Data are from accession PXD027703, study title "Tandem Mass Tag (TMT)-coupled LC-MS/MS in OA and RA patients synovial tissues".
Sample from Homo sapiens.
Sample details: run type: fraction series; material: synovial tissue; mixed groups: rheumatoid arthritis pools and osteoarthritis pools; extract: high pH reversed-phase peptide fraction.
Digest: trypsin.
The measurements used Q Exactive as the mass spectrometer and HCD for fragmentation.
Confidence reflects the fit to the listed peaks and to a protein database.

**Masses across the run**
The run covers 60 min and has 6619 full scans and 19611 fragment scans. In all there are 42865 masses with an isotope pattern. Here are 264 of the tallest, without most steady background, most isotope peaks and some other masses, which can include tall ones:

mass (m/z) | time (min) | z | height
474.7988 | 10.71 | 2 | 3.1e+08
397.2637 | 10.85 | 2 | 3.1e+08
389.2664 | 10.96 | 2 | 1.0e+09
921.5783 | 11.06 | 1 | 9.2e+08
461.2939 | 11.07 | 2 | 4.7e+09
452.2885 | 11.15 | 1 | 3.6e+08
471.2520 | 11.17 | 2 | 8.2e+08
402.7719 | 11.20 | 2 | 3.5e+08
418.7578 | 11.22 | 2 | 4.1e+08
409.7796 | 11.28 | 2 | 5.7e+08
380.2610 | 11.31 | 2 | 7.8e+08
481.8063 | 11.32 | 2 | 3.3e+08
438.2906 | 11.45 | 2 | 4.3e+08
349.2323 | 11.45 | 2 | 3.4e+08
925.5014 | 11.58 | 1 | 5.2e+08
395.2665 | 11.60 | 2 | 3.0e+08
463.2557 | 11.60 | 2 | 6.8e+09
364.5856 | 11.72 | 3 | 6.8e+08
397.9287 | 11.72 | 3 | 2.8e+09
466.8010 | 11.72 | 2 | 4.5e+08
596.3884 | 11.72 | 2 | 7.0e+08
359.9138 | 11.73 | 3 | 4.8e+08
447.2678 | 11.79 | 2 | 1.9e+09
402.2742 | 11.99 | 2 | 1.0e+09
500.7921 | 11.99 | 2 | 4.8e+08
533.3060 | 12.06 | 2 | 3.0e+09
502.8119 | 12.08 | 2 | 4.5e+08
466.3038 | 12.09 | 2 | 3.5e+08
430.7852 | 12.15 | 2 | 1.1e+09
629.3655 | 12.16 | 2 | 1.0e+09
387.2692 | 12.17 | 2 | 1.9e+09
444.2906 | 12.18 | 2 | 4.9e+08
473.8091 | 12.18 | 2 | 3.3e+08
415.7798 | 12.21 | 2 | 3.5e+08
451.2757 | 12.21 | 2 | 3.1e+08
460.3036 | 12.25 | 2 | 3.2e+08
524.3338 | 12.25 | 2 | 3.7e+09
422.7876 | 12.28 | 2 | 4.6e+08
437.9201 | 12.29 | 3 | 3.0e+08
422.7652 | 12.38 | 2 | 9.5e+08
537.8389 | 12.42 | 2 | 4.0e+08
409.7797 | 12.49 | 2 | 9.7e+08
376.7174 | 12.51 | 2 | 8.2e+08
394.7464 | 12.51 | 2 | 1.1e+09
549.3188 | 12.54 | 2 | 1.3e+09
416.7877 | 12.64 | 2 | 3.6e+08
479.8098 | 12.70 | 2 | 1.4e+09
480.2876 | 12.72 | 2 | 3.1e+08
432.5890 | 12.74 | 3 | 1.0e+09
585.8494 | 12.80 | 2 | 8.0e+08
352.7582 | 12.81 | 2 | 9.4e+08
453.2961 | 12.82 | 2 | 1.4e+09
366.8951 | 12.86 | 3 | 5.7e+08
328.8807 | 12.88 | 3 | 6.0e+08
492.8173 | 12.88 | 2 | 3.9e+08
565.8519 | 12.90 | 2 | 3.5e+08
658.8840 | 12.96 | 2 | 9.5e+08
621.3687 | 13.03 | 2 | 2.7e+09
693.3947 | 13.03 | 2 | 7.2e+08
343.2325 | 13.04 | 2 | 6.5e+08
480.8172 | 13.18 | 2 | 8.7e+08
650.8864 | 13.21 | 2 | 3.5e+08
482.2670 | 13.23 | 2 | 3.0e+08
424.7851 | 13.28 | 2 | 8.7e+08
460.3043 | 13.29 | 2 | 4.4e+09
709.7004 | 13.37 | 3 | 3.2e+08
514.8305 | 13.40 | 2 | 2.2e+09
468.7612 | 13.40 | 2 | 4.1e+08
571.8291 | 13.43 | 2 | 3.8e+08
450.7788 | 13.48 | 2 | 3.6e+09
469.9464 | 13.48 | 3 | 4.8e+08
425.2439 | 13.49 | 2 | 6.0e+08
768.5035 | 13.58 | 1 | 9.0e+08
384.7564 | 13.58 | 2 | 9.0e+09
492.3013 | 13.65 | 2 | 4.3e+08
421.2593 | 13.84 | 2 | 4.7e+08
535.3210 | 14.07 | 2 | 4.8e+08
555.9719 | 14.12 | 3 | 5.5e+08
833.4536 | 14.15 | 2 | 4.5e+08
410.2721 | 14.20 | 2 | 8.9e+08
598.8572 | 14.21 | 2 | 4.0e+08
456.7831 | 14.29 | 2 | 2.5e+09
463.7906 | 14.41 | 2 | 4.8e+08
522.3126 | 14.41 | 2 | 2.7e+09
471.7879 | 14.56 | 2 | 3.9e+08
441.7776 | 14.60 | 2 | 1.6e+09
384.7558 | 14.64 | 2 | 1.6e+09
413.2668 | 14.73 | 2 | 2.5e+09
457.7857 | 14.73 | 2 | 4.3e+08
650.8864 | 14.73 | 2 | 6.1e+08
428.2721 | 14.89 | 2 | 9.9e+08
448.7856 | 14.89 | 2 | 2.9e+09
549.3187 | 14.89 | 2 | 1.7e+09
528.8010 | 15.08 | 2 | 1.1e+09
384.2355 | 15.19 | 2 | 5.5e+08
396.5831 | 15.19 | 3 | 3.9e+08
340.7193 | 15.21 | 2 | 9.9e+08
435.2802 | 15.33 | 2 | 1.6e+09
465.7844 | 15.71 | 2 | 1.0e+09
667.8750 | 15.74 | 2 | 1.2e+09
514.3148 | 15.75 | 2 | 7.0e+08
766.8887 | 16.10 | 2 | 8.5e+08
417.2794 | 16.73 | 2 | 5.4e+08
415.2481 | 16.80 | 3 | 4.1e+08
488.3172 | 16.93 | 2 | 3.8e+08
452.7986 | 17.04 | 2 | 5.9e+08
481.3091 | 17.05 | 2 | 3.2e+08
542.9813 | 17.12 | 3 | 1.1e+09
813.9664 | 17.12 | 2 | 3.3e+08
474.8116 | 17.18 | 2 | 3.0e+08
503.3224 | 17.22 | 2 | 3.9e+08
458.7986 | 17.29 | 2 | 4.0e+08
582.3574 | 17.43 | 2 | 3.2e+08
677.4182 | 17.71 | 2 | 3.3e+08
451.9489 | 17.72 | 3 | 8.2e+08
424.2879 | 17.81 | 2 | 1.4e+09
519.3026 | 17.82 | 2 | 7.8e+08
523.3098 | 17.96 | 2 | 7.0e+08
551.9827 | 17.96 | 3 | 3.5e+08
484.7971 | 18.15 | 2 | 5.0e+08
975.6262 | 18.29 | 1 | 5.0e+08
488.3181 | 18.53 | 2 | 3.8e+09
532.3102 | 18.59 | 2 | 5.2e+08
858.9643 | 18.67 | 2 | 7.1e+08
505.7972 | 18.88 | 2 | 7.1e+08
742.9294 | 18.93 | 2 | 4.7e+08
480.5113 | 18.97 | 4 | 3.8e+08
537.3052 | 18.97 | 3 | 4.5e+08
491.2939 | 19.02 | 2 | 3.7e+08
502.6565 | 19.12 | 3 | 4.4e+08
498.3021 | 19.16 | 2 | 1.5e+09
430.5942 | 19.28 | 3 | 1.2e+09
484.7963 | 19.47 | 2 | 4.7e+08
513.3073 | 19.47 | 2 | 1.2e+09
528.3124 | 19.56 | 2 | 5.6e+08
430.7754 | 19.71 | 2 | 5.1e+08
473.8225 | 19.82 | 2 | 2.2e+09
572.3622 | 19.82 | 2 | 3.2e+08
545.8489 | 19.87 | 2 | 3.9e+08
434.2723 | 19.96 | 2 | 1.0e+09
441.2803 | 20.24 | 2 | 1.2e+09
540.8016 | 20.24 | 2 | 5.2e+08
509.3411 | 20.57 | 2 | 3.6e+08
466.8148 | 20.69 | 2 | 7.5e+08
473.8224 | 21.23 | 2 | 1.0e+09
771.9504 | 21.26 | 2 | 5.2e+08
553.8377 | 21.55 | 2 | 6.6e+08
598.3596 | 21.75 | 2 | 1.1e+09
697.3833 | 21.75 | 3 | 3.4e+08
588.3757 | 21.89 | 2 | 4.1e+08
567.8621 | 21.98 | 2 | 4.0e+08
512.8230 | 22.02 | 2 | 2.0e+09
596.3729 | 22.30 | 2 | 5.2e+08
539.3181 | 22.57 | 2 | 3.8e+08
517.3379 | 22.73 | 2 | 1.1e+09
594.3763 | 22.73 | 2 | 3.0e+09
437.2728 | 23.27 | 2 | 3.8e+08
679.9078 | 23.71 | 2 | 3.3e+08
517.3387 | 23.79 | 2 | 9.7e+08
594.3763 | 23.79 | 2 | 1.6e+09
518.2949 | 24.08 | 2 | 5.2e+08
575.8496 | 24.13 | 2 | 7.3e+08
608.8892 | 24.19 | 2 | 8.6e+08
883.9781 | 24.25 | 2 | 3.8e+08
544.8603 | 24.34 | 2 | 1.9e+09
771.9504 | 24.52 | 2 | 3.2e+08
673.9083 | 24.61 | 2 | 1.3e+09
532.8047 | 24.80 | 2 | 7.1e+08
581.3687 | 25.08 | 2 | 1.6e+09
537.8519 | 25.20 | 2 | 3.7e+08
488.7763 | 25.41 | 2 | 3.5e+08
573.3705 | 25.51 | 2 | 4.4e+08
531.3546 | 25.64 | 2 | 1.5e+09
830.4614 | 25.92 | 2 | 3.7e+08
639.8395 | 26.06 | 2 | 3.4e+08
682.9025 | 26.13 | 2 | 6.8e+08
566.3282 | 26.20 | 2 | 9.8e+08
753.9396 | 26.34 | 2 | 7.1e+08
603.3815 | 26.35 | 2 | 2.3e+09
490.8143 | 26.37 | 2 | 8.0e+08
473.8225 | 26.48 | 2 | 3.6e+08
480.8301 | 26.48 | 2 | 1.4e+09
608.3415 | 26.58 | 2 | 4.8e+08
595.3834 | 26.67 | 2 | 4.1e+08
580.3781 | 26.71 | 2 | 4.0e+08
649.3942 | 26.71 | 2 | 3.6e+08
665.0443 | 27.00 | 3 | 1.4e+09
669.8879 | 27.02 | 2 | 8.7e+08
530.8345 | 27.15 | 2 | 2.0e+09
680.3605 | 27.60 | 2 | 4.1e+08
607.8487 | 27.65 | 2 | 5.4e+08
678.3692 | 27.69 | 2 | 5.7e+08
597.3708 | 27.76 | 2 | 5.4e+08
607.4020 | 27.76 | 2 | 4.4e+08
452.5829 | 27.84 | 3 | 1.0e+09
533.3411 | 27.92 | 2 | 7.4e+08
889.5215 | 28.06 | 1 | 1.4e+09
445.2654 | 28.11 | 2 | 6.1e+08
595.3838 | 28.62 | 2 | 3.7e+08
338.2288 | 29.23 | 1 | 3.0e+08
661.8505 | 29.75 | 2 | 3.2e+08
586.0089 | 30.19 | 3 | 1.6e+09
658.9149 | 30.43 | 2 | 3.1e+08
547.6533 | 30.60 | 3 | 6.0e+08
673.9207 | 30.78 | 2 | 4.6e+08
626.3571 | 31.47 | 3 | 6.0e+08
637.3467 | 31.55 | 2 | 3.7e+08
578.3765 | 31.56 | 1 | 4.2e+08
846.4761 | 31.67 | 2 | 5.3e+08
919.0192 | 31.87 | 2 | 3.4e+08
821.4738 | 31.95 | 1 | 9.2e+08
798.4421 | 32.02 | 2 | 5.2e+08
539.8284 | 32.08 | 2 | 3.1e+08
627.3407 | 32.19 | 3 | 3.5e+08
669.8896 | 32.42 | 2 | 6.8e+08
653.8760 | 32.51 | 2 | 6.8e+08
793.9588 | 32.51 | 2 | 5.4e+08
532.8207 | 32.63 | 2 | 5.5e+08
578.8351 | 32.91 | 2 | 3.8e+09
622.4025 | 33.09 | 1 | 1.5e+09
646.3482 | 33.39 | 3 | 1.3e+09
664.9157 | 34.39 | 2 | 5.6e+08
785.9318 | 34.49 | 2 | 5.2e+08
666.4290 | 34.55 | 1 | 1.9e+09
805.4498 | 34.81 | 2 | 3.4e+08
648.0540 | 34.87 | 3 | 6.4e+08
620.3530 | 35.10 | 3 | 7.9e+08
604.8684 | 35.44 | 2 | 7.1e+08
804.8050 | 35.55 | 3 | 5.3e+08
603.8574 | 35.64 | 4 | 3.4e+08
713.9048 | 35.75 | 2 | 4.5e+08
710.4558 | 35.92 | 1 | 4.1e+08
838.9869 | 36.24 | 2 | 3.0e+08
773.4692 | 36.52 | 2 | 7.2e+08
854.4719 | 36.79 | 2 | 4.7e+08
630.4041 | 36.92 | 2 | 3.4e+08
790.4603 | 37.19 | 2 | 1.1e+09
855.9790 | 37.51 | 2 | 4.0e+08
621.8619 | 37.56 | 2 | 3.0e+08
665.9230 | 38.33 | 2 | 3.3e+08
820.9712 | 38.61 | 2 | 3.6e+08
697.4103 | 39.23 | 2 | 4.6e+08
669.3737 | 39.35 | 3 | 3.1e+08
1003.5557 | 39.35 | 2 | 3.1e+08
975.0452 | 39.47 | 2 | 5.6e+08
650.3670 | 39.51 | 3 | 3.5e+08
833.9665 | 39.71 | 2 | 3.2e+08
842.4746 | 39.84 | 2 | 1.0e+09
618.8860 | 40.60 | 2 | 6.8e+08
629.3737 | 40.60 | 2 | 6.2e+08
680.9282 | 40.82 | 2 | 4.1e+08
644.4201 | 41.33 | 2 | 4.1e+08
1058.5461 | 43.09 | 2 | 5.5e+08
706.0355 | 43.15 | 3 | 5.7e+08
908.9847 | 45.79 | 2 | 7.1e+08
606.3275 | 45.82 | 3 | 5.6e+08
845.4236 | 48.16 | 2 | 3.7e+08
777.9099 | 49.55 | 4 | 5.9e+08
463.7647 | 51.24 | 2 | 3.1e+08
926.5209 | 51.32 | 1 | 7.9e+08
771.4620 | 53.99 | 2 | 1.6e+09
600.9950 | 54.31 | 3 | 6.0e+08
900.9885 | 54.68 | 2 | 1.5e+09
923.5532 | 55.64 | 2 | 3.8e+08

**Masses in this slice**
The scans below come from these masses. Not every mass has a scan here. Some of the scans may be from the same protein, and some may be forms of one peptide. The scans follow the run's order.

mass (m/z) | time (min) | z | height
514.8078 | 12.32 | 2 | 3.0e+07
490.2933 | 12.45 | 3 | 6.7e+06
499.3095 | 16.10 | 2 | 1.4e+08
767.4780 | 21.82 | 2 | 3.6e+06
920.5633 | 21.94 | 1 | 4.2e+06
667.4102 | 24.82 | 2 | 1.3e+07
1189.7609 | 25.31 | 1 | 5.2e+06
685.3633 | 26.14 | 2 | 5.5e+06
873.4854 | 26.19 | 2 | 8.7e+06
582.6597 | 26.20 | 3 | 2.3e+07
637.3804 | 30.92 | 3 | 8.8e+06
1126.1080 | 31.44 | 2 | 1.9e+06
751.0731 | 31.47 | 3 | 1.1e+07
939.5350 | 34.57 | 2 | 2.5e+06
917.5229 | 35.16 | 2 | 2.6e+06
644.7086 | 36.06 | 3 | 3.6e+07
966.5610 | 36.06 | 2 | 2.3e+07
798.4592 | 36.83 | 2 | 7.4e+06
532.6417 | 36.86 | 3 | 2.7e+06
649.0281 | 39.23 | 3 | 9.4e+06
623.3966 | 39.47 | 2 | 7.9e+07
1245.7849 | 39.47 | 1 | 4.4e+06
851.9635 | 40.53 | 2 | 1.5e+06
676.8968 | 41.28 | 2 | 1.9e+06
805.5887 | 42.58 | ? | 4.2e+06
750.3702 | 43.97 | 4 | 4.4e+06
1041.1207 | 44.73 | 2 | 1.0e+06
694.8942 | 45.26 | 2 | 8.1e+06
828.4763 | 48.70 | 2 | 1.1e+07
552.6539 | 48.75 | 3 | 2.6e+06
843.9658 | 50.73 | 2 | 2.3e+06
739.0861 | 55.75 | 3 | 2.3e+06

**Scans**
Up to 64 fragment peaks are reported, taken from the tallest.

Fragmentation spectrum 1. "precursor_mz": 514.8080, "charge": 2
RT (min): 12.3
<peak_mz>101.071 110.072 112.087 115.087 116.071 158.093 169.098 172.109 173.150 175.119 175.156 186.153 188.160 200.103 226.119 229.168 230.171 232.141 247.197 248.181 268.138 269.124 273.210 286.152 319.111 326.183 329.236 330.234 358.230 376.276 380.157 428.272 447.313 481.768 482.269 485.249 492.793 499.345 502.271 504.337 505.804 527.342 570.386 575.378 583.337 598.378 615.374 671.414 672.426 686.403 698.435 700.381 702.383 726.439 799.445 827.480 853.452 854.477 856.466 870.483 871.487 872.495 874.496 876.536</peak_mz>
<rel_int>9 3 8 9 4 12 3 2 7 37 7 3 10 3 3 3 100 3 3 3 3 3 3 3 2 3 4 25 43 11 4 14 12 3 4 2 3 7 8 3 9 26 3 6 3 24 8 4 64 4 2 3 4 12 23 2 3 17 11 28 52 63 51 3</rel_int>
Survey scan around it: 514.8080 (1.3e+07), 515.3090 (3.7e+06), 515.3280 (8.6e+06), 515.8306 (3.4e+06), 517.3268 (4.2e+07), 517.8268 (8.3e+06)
Proposed peptide: [TMT6plex]-PTVAQQR 98%
Fragment annotation:
175.119: y1
502.271: y4
702.383: y6
428.272: b2
527.342: b3
598.378: b4
726.439: b5
158.093: y1-17
286.152: y2-17
485.249: y4-17
499.345: a3
570.386: a4
505.804: precursor-18^2+
101.071: imm(Q)
112.087: imm(R-17)
230.171: cleaved tag

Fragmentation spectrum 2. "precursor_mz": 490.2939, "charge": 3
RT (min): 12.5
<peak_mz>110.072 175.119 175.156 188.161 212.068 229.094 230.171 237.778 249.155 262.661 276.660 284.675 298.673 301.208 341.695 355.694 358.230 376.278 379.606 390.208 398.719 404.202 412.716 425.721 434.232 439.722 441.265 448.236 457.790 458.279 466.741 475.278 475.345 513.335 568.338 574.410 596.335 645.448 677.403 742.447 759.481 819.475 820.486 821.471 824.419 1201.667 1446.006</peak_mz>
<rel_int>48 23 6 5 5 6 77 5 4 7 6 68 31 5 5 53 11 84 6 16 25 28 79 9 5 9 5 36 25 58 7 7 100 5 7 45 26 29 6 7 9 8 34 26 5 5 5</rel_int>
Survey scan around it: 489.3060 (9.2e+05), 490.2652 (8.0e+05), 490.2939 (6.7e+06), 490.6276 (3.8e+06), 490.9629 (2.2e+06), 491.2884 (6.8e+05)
Proposed peptide: [TMT6plex]-QTHNNAVVK[TMT6plex] 99%
Fragment annotation:
376.278: y1
475.345: y2
574.410: y3
645.448: y4
759.481: y5
358.230: b1
596.335: b3
298.673: b3^2+
355.694: b4^2+
824.419: b5
412.716: b5^2+
448.236: b6^2+
441.265: b2-18
404.202: b5-17^2+
439.722: b6-17^2+
568.338: a3
229.094: int(NN)
110.072: imm(H)
230.171: cleaved tag

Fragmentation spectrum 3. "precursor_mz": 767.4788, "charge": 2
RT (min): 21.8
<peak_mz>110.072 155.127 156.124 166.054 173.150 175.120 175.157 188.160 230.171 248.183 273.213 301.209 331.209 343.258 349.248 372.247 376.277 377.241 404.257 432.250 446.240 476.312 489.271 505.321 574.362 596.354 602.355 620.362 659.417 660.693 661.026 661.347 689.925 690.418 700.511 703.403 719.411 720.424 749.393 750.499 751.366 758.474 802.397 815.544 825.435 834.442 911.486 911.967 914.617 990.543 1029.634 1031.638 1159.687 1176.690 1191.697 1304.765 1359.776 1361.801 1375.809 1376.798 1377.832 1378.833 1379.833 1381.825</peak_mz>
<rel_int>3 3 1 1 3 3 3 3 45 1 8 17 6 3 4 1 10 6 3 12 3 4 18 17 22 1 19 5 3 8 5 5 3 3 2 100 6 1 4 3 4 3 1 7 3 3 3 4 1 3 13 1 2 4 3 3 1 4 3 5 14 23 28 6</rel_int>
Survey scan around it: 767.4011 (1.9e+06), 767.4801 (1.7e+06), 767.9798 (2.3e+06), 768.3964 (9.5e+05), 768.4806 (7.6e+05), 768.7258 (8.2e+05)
Proposed peptide: [TMT6plex]-IK[TMT6plex]DVDEK[TMT6plex] 90%
Fragment annotation:
376.277: y1
505.321: y2
719.411: y4
834.442: y5
1191.697: y6
596.354: y6^2+
343.258: b1
700.511: b2
815.544: b3
914.617: b4
1029.634: b5
758.474: precursor-18^2+
230.171: cleaved tag

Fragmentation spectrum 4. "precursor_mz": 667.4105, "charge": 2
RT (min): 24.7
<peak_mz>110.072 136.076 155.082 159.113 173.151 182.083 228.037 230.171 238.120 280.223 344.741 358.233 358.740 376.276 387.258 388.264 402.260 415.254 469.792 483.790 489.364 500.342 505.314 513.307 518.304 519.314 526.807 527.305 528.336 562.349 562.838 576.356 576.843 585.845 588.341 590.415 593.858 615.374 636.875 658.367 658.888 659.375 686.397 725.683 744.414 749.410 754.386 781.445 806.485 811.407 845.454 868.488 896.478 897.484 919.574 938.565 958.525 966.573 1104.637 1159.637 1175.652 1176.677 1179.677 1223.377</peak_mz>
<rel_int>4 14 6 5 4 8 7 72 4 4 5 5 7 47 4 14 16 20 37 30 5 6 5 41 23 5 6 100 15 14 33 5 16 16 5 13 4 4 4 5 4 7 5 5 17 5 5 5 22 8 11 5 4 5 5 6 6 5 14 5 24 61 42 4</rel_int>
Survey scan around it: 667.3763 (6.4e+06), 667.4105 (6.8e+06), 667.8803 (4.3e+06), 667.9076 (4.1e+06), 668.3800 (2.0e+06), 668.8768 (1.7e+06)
Proposed peptide: [TMT6plex]-GQISETLK[TMT6plex] 99%
Fragment annotation:
376.276: y1
489.364: y2
590.415: y3
806.485: y5
919.574: y6
415.254: b2
528.336: b3
615.374: b4
744.414: b5
845.454: b6
958.525: b7
387.258: a2
500.342: a3
658.888: precursor-17^2+
230.171: cleaved tag

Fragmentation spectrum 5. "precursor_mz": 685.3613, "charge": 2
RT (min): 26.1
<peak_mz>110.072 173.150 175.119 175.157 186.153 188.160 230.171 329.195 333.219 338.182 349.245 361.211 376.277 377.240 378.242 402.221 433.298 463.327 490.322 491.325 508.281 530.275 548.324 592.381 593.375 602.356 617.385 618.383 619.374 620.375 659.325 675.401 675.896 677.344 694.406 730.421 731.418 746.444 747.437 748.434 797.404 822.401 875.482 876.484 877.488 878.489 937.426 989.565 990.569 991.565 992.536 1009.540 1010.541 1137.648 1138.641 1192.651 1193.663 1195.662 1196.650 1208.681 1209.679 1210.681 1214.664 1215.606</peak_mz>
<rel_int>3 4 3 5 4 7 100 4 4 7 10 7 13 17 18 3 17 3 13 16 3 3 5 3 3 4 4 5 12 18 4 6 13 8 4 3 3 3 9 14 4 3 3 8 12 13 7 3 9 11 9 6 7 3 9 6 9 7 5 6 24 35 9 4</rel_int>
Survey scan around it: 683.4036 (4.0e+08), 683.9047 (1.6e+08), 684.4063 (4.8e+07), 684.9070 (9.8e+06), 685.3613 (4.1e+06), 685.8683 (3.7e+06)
Proposed peptide: [TMT6plex]-MFNAEN[Deamidated]GK[TMT6plex] 65%; alternatively something unlisted 35%
Fragment annotation:
376.277: y1
433.298: y2
548.324: y3
361.211: b1
508.281: b2
822.401: b5
937.426: b6
333.219: a1
230.171: cleaved tag

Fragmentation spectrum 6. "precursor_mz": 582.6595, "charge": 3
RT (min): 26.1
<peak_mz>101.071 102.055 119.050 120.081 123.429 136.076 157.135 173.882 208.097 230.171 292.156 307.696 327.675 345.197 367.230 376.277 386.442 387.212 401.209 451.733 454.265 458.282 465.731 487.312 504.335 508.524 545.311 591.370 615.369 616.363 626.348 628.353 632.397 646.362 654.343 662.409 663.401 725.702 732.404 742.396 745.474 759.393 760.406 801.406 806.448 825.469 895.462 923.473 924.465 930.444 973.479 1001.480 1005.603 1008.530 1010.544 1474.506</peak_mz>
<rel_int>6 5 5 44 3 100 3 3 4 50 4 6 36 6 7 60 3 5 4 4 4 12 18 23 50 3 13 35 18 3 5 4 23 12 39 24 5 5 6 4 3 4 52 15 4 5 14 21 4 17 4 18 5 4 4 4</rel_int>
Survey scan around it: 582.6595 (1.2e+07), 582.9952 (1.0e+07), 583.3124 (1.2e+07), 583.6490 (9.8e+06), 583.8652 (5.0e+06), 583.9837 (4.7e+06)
Proposed peptide: [TMT6plex]-HSEAFEALQQK[TMT6plex] 99%
Fragment annotation:
376.277: y1
504.335: y2
632.397: y3
745.474: y4
367.230: b1
454.265: b2
292.156: b3^2+
654.343: b4
327.675: b4^2+
801.406: b5
401.209: b5^2+
465.731: b6^2+
487.312: y2-17
615.369: y3-17
626.348: a4
101.071: imm(Q)
102.055: imm(E)
120.081: imm(F)
230.171: cleaved tag
Another precursor seems to contribute: [TMT6plex]-DISTNYYASQK[TMT6plex] (3+, m/z 583.31): b2 458.282, b3 545.311, y3 591.370, b4 646.362, y4 662.409, b5 760.406, y5 825.469, b6 923.473

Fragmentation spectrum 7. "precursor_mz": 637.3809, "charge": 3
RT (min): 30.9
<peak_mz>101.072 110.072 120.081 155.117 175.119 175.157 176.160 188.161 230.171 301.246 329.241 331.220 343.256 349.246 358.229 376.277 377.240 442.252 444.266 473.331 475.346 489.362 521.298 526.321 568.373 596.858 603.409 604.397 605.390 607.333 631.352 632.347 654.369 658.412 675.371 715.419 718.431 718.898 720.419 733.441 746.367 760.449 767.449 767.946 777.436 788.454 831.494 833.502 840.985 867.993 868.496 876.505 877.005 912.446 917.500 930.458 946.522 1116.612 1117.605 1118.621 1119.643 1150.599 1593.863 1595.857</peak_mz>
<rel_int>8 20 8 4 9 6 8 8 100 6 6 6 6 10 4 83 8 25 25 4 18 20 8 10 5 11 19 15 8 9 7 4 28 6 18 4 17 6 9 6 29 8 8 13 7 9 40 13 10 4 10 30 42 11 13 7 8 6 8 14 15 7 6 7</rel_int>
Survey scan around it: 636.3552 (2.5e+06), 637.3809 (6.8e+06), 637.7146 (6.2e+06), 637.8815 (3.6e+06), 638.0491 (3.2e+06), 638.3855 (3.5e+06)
Proposed peptide: [TMT6plex]-FTELK[TMT6plex]DDQVK[TMT6plex] 99%
Fragment annotation:
376.277: y1
475.346: y2
603.409: y3
718.431: y4
767.449: y9^2+
377.240: b1
607.333: b3
720.419: b4
596.858: b6^2+
654.369: b7^2+
349.246: a1
715.419: int(ELK[TMT6plex]D)
101.072: imm(Q)
120.081: imm(F)
230.171: cleaved tag
767.946: y9^2+ 13C

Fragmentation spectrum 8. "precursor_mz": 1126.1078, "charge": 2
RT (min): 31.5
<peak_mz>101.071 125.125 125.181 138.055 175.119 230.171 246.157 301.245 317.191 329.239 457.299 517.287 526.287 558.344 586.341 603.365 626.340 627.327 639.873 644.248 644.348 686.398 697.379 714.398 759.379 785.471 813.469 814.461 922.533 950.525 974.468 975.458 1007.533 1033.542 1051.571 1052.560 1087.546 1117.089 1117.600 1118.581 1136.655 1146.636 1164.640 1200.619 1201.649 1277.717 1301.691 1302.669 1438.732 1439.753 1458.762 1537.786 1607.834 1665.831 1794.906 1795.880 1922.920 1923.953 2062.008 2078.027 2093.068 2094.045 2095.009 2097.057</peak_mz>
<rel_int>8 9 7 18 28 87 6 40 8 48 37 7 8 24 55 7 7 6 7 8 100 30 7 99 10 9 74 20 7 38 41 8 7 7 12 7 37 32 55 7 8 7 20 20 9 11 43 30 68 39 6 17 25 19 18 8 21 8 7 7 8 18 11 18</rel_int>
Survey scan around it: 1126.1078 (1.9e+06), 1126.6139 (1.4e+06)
Proposed peptide: [TMT6plex]-VQEQVHTLLSQDQAQAAR 99%
Fragment annotation:
175.119: y1
246.157: y2
317.191: y3
644.348: y6
759.379: y7
974.468: y9
1087.546: y10
1200.619: y11
1301.691: y12
1438.732: y13
1537.786: y14
1794.906: y16
329.239: b1
457.299: b2
586.341: b3
714.398: b4
813.469: b5
950.525: b6
1051.571: b7
1164.640: b8
1277.717: b9
1607.834: b12
627.327: y6-17
697.379: b4-17
1146.636: b8-18
301.245: a1
558.344: a3
686.398: a4
785.471: a5
922.533: a6
1136.655: a8
1117.089: precursor-18^2+
1117.600: precursor-17^2+
101.071: imm(Q)
230.171: cleaved tag

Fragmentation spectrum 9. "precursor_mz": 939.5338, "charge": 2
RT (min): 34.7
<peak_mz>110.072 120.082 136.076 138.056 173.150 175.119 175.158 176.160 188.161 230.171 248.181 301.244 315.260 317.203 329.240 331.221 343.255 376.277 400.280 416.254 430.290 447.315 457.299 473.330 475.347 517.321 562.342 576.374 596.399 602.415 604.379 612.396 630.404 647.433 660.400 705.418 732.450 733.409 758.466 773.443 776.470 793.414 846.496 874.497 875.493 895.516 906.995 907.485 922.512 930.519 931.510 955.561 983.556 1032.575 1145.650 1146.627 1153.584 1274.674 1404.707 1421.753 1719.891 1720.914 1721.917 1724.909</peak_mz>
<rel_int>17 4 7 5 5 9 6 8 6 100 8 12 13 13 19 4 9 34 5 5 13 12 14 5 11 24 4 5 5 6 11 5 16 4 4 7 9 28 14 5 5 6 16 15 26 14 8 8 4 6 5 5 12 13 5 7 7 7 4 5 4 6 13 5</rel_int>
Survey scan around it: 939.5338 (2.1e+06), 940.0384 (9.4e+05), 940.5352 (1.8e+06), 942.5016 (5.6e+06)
Proposed peptide: [TMT6plex]-VQFELHYQEVK[TMT6plex] 99%
Fragment annotation:
376.277: y1
475.347: y2
604.379: y3
732.450: y4
895.516: y5
1032.575: y6
1145.650: y7
1421.753: y9
329.240: b1
457.299: b2
733.409: b4
846.496: b5
983.556: b6
1146.627: b7
1274.674: b8
301.244: a1
576.374: a3
705.418: a4
955.561: a6
930.519: precursor-18^2+
110.072: imm(H)
120.082: imm(F)
136.076: imm(Y)
230.171: cleaved tag

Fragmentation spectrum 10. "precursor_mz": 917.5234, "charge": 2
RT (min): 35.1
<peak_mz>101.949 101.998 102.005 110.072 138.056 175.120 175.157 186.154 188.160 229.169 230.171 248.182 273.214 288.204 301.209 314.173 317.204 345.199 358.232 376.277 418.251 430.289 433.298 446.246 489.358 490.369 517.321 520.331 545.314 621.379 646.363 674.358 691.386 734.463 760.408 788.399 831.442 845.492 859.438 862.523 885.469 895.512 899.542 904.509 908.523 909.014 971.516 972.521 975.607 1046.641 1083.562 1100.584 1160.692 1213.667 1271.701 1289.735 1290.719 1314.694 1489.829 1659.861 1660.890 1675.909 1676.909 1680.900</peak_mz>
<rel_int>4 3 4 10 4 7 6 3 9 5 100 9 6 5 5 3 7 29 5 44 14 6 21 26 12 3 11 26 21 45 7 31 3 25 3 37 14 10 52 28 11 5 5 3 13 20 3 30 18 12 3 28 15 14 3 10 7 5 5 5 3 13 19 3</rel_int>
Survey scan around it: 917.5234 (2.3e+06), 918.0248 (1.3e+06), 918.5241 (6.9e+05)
Proposed peptide: [TMT6plex]-DTVENAIQITSGK[TMT6plex] 99%
Fragment annotation:
376.277: y1
433.298: y2
520.331: y3
621.379: y4
734.463: y5
862.523: y6
975.607: y7
1046.641: y8
1160.692: y9
1289.735: y10
345.199: b1
446.246: b2
545.314: b3
674.358: b4
788.399: b5
859.438: b6
972.521: b7
1100.584: b8
1213.667: b9
845.492: y6-17
1083.562: b8-17
317.204: a1
418.251: a2
517.321: a3
646.363: a4
760.408: a5
831.442: a6
908.523: precursor-18^2+
909.014: precursor-17^2+
230.171: cleaved tag

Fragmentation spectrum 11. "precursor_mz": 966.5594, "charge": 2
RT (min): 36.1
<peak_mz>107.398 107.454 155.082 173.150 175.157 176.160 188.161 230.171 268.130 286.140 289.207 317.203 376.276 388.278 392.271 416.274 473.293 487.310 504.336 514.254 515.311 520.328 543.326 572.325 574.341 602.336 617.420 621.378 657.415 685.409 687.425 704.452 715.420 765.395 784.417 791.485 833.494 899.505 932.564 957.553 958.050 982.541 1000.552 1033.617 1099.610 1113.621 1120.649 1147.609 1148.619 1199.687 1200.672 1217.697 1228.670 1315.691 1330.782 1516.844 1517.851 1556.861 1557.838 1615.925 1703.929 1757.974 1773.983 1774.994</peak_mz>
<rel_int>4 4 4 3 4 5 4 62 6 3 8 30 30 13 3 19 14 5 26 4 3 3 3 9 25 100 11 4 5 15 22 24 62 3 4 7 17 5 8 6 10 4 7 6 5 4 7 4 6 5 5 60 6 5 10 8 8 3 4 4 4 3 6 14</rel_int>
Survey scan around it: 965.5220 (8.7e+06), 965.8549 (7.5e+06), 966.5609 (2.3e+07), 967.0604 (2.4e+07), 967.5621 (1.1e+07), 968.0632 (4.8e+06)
Proposed peptide: [TMT6plex]-SVGELPSTVESLQK[TMT6plex] 99%
Fragment annotation:
376.276: y1
504.336: y2
617.420: y3
704.452: y4
833.494: y5
932.564: y6
1033.617: y7
1120.649: y8
1217.697: y9
1330.782: y10
1516.844: y12
1615.925: y13
317.203: b1
416.274: b2
473.293: b3
602.336: b4
715.420: b5
899.505: b7
1000.552: b8
1228.670: b10
1315.691: b11
487.310: y2-17
687.425: y4-17
1199.687: y9-18
1200.672: y9-17
982.541: b8-18
289.207: a1
388.278: a2
574.341: a4
957.553: precursor-18^2+
958.050: precursor-17^2+
268.130: int(VGE-18)
286.140: int(VGE)
514.254: int(PSTVE)
230.171: cleaved tag
1517.851: y12 13C

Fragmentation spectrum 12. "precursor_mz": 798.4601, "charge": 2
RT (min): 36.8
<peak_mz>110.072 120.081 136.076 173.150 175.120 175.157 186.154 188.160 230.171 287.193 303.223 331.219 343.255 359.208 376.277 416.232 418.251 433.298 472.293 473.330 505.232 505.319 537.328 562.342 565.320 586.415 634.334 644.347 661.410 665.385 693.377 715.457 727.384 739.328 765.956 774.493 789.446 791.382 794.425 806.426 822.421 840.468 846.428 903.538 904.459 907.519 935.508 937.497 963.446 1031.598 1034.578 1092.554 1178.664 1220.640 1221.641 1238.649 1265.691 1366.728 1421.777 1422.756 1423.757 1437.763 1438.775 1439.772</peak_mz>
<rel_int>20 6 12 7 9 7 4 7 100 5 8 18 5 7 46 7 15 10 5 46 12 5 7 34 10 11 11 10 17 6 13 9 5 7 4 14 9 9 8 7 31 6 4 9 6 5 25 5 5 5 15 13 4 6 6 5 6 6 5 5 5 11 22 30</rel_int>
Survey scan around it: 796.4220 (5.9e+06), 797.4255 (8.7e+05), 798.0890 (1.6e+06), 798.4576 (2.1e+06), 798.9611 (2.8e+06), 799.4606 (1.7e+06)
Proposed peptide: [TMT6plex]-TSFQELVGEK[TMT6plex] 99%
Fragment annotation:
376.277: y1
505.319: y2
562.342: y3
661.410: y4
774.493: y5
903.538: y6
1031.598: y7
1178.664: y8
1265.691: y9
331.219: b1
418.251: b2
565.320: b3
693.377: b4
822.421: b5
935.508: b6
1034.578: b7
1220.640: b9
303.223: a1
537.328: a3
665.385: a4
794.425: a5
789.446: precursor-18^2+
120.081: imm(F)
230.171: cleaved tag
1221.641: b9 13C

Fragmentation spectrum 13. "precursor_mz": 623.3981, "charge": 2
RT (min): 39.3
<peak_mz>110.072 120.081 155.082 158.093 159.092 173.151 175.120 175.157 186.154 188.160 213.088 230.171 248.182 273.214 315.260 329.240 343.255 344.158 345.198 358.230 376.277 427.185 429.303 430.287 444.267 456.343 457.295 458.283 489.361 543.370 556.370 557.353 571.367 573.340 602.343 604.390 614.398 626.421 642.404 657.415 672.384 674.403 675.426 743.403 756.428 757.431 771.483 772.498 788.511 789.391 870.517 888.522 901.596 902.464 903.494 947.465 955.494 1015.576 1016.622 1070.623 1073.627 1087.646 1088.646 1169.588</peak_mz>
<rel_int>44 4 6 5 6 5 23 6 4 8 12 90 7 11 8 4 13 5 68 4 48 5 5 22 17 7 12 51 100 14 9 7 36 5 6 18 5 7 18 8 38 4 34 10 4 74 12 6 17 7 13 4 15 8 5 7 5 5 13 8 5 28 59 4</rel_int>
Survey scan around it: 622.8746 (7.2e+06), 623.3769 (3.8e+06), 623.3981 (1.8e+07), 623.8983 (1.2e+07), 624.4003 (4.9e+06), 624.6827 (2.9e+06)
Proposed peptide: [TMT6plex]-DLIADLK[TMT6plex] 99%
Fragment annotation:
376.277: y1
489.361: y2
604.390: y3
675.426: y4
788.511: y5
901.596: y6
345.198: b1
458.283: b2
571.367: b3
642.404: b4
757.431: b5
870.517: b6
657.415: y4-18
771.483: y5-17
430.287: a2
543.370: a3
230.171: cleaved tag
Another precursor seems to contribute: [TMT6plex]-VDIDAPDVDVHGPDWHLK[TMT6plex] (4+, m/z 622.33): b2 444.267, b3 557.353, y3 626.421, b7 955.494, b9 1169.588

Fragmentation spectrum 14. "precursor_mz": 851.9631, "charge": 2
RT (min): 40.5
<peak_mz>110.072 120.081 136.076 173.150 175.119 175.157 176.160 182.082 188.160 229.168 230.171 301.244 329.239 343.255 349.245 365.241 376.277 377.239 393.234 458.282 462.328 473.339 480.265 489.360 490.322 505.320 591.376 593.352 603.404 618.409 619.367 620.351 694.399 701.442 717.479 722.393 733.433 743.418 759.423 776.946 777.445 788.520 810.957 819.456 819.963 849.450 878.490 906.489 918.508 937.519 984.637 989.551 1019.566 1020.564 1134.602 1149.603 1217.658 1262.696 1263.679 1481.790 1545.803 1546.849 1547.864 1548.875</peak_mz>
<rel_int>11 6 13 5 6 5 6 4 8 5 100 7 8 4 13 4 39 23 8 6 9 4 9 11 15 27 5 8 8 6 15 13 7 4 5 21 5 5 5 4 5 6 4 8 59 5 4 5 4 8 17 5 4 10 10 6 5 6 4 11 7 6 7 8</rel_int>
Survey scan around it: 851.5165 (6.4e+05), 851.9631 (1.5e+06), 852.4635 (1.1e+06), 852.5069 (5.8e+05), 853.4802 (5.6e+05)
Proposed peptide: [TMT6plex]-FIEM[Oxidation]GFIDEK[TMT6plex] 99%
Fragment annotation:
376.277: y1
505.320: y2
620.351: y3
733.433: y4
937.519: y6
377.239: b1
490.322: b2
619.367: b3
1020.564: y7-64
1149.603: y8-64
759.423: b5-64
906.489: b6-64
1134.602: b8-64
349.245: a1
462.328: a2
591.376: a3
819.963: precursor-64^2+
120.081: imm(F)
230.171: cleaved tag

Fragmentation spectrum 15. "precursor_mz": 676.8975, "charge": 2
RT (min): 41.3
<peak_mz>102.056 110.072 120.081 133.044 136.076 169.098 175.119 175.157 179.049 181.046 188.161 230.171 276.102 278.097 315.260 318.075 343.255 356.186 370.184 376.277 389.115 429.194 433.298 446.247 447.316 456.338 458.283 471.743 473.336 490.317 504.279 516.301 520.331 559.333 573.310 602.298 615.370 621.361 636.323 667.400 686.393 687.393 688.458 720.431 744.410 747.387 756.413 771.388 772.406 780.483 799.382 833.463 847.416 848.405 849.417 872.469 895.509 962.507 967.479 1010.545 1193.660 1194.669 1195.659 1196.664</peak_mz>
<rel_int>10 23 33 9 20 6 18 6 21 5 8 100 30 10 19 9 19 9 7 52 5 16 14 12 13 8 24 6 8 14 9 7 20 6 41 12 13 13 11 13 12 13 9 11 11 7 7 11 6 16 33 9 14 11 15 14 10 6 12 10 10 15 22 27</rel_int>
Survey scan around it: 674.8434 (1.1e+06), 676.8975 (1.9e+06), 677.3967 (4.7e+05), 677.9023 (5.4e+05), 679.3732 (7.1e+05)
Proposed peptide: [TMT6plex]-IDDLFSGK[TMT6plex] 99%
Fragment annotation:
376.277: y1
433.298: y2
520.331: y3
667.400: y4
780.483: y5
895.509: y6
1010.545: y7
343.255: b1
458.283: b2
573.310: b3
686.393: b4
833.463: b5
315.260: a1
120.081: imm(F)
230.171: cleaved tag

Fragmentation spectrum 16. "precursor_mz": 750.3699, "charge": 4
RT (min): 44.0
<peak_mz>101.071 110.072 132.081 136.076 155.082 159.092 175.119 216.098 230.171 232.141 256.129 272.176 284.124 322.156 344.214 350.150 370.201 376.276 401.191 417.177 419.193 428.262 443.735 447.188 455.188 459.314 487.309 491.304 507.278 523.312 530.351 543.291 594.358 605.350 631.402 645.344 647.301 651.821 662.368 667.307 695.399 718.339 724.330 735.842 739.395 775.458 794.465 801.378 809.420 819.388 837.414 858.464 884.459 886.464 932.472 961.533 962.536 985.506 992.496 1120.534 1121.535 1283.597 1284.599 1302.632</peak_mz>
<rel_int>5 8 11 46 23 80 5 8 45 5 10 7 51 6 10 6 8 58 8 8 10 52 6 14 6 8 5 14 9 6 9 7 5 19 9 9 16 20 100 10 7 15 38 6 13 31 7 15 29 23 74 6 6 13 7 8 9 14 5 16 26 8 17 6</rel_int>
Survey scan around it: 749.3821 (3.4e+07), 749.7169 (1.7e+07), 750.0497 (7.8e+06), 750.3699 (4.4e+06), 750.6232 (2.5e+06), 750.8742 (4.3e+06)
Proposed peptide: [TMT6plex]-GSIHDFPGFDPNQDAEALYTAM[Oxidation]K[TMT6plex] 90%
Fragment annotation:
376.276: y1
523.312: y2
695.399: y4
858.464: y5
487.309: b3
739.395: b5
370.201: b5^2+
886.464: b6
443.735: b6^2+
1302.632: b10
651.821: b10^2+
530.351: y3-64
631.402: y4-64
794.465: y5-64
1121.535: y18-18^2+
459.314: a3
417.177: int(DFPG)
455.188: int(DPNQ)
101.071: imm(Q)
110.072: imm(H)
136.076: imm(Y)
230.171: cleaved tag

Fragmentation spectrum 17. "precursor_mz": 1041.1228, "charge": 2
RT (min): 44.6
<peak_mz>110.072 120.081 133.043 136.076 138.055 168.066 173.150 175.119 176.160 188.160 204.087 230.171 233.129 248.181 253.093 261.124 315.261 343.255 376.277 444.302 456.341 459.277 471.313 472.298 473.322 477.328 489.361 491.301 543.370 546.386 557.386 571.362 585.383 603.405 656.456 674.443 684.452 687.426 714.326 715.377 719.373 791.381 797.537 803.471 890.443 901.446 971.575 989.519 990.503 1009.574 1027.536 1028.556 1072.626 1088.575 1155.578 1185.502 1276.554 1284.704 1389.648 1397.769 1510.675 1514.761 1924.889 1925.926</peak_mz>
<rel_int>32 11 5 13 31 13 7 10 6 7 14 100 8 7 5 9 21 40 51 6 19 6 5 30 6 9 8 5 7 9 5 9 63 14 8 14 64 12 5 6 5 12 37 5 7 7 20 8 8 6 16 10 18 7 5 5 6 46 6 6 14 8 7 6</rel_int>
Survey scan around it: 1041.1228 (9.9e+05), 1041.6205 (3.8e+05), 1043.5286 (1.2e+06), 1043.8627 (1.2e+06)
Proposed peptide: [TMT6plex]-IIEVIPDTPAEAGGLK[TMT6plex] 99%
Fragment annotation:
376.277: y1
489.361: y2
546.386: y3
603.405: y4
674.443: y5
971.575: y8
1072.626: y9
1284.704: y11
343.255: b1
456.341: b2
585.383: b3
684.452: b4
797.537: b5
315.261: a1
557.386: a3
656.456: a4
230.171: cleaved tag

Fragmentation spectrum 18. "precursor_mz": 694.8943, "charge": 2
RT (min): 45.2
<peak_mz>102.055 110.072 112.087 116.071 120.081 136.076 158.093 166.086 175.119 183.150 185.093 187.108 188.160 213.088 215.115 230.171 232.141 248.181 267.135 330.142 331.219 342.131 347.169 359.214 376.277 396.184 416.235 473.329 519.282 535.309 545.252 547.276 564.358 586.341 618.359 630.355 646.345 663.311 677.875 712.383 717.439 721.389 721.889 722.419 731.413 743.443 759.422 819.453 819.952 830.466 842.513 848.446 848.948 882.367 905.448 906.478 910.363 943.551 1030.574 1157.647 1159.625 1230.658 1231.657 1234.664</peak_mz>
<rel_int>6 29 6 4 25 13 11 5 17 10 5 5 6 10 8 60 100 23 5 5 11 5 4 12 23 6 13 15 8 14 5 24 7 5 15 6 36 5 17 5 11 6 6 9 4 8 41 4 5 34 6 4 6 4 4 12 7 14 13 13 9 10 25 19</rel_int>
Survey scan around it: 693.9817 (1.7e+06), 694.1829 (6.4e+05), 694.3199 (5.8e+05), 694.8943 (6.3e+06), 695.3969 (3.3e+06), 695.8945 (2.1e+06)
Proposed peptide: [TMT6plex]-EGMVIALVDGR 99%
Fragment annotation:
175.119: y1
232.141: y2
347.169: y3
630.355: y6
743.443: y7
842.513: y8
1030.574: y10
359.214: b1
416.235: b2
547.276: b3
646.345: b4
830.466: b6
943.551: b7
1157.647: b9
158.093: y1-17
215.115: y2-17
330.142: y3-17
331.219: a1
519.282: a3
102.055: imm(E)
112.087: imm(R-17)
230.171: cleaved tag

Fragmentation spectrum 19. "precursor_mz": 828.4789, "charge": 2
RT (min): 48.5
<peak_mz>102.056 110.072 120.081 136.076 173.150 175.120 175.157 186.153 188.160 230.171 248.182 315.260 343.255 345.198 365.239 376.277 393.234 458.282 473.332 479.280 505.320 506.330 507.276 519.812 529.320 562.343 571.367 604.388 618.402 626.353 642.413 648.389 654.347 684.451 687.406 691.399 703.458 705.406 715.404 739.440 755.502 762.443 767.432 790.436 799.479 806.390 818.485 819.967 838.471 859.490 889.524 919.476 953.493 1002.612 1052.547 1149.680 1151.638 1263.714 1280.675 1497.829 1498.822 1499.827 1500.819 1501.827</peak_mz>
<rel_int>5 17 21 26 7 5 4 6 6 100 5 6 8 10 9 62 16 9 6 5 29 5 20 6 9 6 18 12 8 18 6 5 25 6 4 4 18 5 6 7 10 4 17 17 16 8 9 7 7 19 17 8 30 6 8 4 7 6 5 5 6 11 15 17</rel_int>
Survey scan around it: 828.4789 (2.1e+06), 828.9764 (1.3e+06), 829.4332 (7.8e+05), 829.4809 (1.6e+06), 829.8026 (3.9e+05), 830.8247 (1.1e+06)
Proposed peptide: [TMT6plex]-YNFIADVVEK[TMT6plex] 99%
Fragment annotation:
376.277: y1
505.320: y2
604.388: y3
703.458: y4
818.485: y5
889.524: y6
1002.612: y7
1149.680: y8
1263.714: y9
393.234: b1
507.276: b2
654.347: b3
767.432: b4
838.471: b5
953.493: b6
1151.638: b8
1280.675: b9
365.239: a1
479.280: a2
626.353: a3
739.440: a4
819.967: precursor-17^2+
102.056: imm(E)
120.081: imm(F)
136.076: imm(Y)
230.171: cleaved tag

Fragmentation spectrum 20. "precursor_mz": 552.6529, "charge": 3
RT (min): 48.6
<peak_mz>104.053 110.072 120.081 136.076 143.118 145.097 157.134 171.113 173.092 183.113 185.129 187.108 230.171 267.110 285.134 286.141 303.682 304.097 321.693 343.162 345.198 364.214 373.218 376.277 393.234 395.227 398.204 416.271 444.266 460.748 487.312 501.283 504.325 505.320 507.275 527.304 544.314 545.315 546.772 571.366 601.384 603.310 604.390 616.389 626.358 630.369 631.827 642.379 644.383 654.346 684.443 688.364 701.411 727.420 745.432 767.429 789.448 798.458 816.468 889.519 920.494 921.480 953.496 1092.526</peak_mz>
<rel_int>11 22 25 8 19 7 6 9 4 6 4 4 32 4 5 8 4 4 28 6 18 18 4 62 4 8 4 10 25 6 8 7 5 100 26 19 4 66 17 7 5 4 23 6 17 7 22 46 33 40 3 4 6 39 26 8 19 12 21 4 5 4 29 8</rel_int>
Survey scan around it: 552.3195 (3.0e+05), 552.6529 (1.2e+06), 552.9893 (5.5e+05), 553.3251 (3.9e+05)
Same neutral mass as scan 19, at another charge and at about the same time. Recurring here: scan 19's b2, b3, b4, b6, y1, y2, y3 and y6.
Proposed peptide: [TMT6plex]-YNFIADVVEK[TMT6plex] 99%
Fragment annotation:
376.277: y1
505.320: y2
604.390: y3
889.519: y6
393.234: b1
507.275: b2
654.346: b3
767.429: b4
953.496: b6
487.312: y2-18
626.358: a3
286.141: int(ADV)
120.081: imm(F)
136.076: imm(Y)
230.171: cleaved tag

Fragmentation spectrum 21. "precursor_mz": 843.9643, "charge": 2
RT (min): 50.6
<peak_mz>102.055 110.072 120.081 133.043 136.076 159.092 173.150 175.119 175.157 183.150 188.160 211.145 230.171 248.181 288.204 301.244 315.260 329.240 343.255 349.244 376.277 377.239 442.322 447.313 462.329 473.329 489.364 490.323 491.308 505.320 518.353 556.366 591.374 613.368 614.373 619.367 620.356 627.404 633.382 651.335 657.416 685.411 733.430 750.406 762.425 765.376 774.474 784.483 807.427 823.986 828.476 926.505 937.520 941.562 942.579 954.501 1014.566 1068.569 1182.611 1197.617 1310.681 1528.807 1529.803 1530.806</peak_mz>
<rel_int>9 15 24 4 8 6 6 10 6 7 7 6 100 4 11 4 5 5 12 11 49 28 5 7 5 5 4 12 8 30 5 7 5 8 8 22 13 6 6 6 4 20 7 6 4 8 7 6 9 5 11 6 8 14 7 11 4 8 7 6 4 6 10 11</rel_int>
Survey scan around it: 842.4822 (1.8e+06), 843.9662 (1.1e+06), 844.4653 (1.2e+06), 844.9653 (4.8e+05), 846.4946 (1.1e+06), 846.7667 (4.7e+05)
Compared with scan 14, the neutral mass is about 16.00 Da lighter. Shared peaks include that scan's b1, b2, b3, y1, y2, y4 and y6.
Proposed peptide: [TMT6plex]-FIEMGFIDEK[TMT6plex] 99%
Fragment annotation:
376.277: y1
505.320: y2
733.430: y4
937.520: y6
1068.569: y7
1310.681: y9
377.239: b1
490.323: b2
619.367: b3
750.406: b4
807.427: b5
954.501: b6
1182.611: b8
349.244: a1
462.329: a2
591.374: a3
926.505: a6
102.055: imm(E)
120.081: imm(F)
230.171: cleaved tag

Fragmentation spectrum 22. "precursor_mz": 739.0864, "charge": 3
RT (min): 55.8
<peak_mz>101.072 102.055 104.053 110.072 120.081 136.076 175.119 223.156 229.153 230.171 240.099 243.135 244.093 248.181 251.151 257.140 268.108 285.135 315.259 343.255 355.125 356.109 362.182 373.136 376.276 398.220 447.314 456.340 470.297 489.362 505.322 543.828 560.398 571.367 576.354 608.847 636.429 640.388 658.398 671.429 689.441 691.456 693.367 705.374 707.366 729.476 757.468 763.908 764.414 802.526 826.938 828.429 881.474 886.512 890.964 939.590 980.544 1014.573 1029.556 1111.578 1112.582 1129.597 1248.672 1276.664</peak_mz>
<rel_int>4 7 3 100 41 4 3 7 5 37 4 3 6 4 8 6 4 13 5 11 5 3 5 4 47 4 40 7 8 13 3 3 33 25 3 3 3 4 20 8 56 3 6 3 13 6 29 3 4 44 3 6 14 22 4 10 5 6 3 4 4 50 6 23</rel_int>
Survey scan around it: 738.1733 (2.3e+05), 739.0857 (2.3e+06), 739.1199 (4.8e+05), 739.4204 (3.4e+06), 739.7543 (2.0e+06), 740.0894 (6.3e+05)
Proposed peptide: [TMT6plex]-LLDSVEQDFHLEIAK[TMT6plex] 99%
Fragment annotation:
376.276: y1
447.314: y2
560.398: y3
689.441: y4
802.526: y5
939.590: y6
470.297: y6^2+
543.828: y7^2+
343.255: b1
456.340: b2
571.367: b3
658.398: b4
757.468: b5
886.512: b6
1014.573: b7
1129.597: b8
1276.664: b9
707.366: b10^2+
763.908: b11^2+
828.429: b12^2+
671.429: y4-18
640.388: b4-18
1111.578: b8-18
315.259: a1
729.476: a5
1248.672: a9
223.156: int(HL-28)
243.135: int(LE)
244.093: int(QD)
251.151: int(HL)
257.140: int(FH-28)
285.135: int(FH)
355.125: int(EQD-18)
373.136: int(EQD)
398.220: int(FHL)
101.072: imm(Q)
102.055: imm(E)
110.072: imm(H)
120.081: imm(F)
230.171: cleaved tag
764.414: b11^2+ 13C
1112.582: b8-18 13C

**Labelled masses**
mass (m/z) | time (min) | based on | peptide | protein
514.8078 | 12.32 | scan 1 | [TMT6plex]-PTVAQQR | ITIH2
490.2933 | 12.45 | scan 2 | [TMT6plex]-QTHNNAVVK[TMT6plex] | HK1
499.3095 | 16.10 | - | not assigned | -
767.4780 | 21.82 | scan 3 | [TMT6plex]-IK[TMT6plex]DVDEK[TMT6plex] | HTRA1
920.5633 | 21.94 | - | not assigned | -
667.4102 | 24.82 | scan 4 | [TMT6plex]-GQISETLK[TMT6plex] | HK1
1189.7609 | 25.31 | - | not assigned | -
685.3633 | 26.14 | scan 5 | [TMT6plex]-MFNAEN[Deamidated]GK[TMT6plex] (uncertain) | TALDO1, if the peptide is right
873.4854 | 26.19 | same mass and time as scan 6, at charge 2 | [TMT6plex]-HSEAFEALQQK[TMT6plex] | CKAP4
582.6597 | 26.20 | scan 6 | [TMT6plex]-HSEAFEALQQK[TMT6plex] | CKAP4
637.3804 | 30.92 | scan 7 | [TMT6plex]-FTELK[TMT6plex]DDQVK[TMT6plex] | HK1
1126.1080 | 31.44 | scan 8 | [TMT6plex]-VQEQVHTLLSQDQAQAAR | CKAP4
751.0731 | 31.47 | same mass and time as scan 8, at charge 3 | [TMT6plex]-VQEQVHTLLSQDQAQAAR | CKAP4
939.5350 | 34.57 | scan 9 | [TMT6plex]-VQFELHYQEVK[TMT6plex] | ITIH2
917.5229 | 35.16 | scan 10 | [TMT6plex]-DTVENAIQITSGK[TMT6plex] | FAP
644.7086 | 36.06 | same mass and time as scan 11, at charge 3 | [TMT6plex]-SVGELPSTVESLQK[TMT6plex] | CKAP4
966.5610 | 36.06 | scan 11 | [TMT6plex]-SVGELPSTVESLQK[TMT6plex] | CKAP4
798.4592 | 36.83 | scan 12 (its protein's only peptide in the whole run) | [TMT6plex]-TSFQELVGEK[TMT6plex] | PTGS1 (rests on one peptide)
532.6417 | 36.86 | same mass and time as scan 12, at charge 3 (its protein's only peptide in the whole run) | [TMT6plex]-TSFQELVGEK[TMT6plex] | PTGS1 (rests on one peptide)
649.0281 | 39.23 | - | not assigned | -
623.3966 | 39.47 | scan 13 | [TMT6plex]-DLIADLK[TMT6plex] | ANXA6
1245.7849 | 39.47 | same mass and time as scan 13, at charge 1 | [TMT6plex]-DLIADLK[TMT6plex] | ANXA6
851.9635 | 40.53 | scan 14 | [TMT6plex]-FIEM[Oxidation]GFIDEK[TMT6plex] | FAP
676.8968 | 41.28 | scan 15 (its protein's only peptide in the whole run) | [TMT6plex]-IDDLFSGK[TMT6plex] | CD81 (rests on one peptide)
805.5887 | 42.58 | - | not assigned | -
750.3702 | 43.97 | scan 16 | [TMT6plex]-GSIHDFPGFDPNQDAEALYTAM[Oxidation]K[TMT6plex] | ANXA6
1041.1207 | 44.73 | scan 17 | [TMT6plex]-IIEVIPDTPAEAGGLK[TMT6plex] | HTRA1
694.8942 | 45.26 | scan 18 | [TMT6plex]-EGMVIALVDGR | FAP
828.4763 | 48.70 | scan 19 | [TMT6plex]-YNFIADVVEK[TMT6plex] | HTRA1 (or a close relative)
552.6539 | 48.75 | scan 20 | [TMT6plex]-YNFIADVVEK[TMT6plex] | HTRA1 (or a close relative)
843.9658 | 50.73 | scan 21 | [TMT6plex]-FIEMGFIDEK[TMT6plex] | FAP
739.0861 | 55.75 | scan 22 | [TMT6plex]-LLDSVEQDFHLEIAK[TMT6plex] | TWF2

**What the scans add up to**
- Scans 1 and 9: 2 peptides of Inter-alpha-trypsin inhibitor heavy chain H2 (ITIH2, P19823). These scans cover residues 177-187 and 253-259 of its 946 residues.
- Scans 2, 4 and 7: 3 peptides of Hexokinase-1 (HK1, P19367). These scans cover residues 11-20, 502-510 and 770-777 of its 917 residues.
- Scans 3, 17, 19 and 20: 3 peptides of Serine protease HTRA1 (HTRA1, Q92743). These scans cover residues 169-178, 242-248 and 414-429 of its 480 residues. 1 of the peptides could also come from a close relative.
- Scans 6, 8 and 11: 3 peptides of Cytoskeleton-associated protein 4 (CKAP4, Q07065). These scans cover residues 395-405 and 492-523 of its 602 residues.
- Scans 10, 14, 18 and 21: 3 peptides of Prolyl endopeptidase FAP (FAP, Q12884). These scans cover residues 382-394, 565-575 and 607-616 of its 760 residues.
- Scans 13 and 16: 2 peptides of Annexin A6 (ANXA6, P08133). These scans cover residues 12-34 and 69-75 of its 673 residues.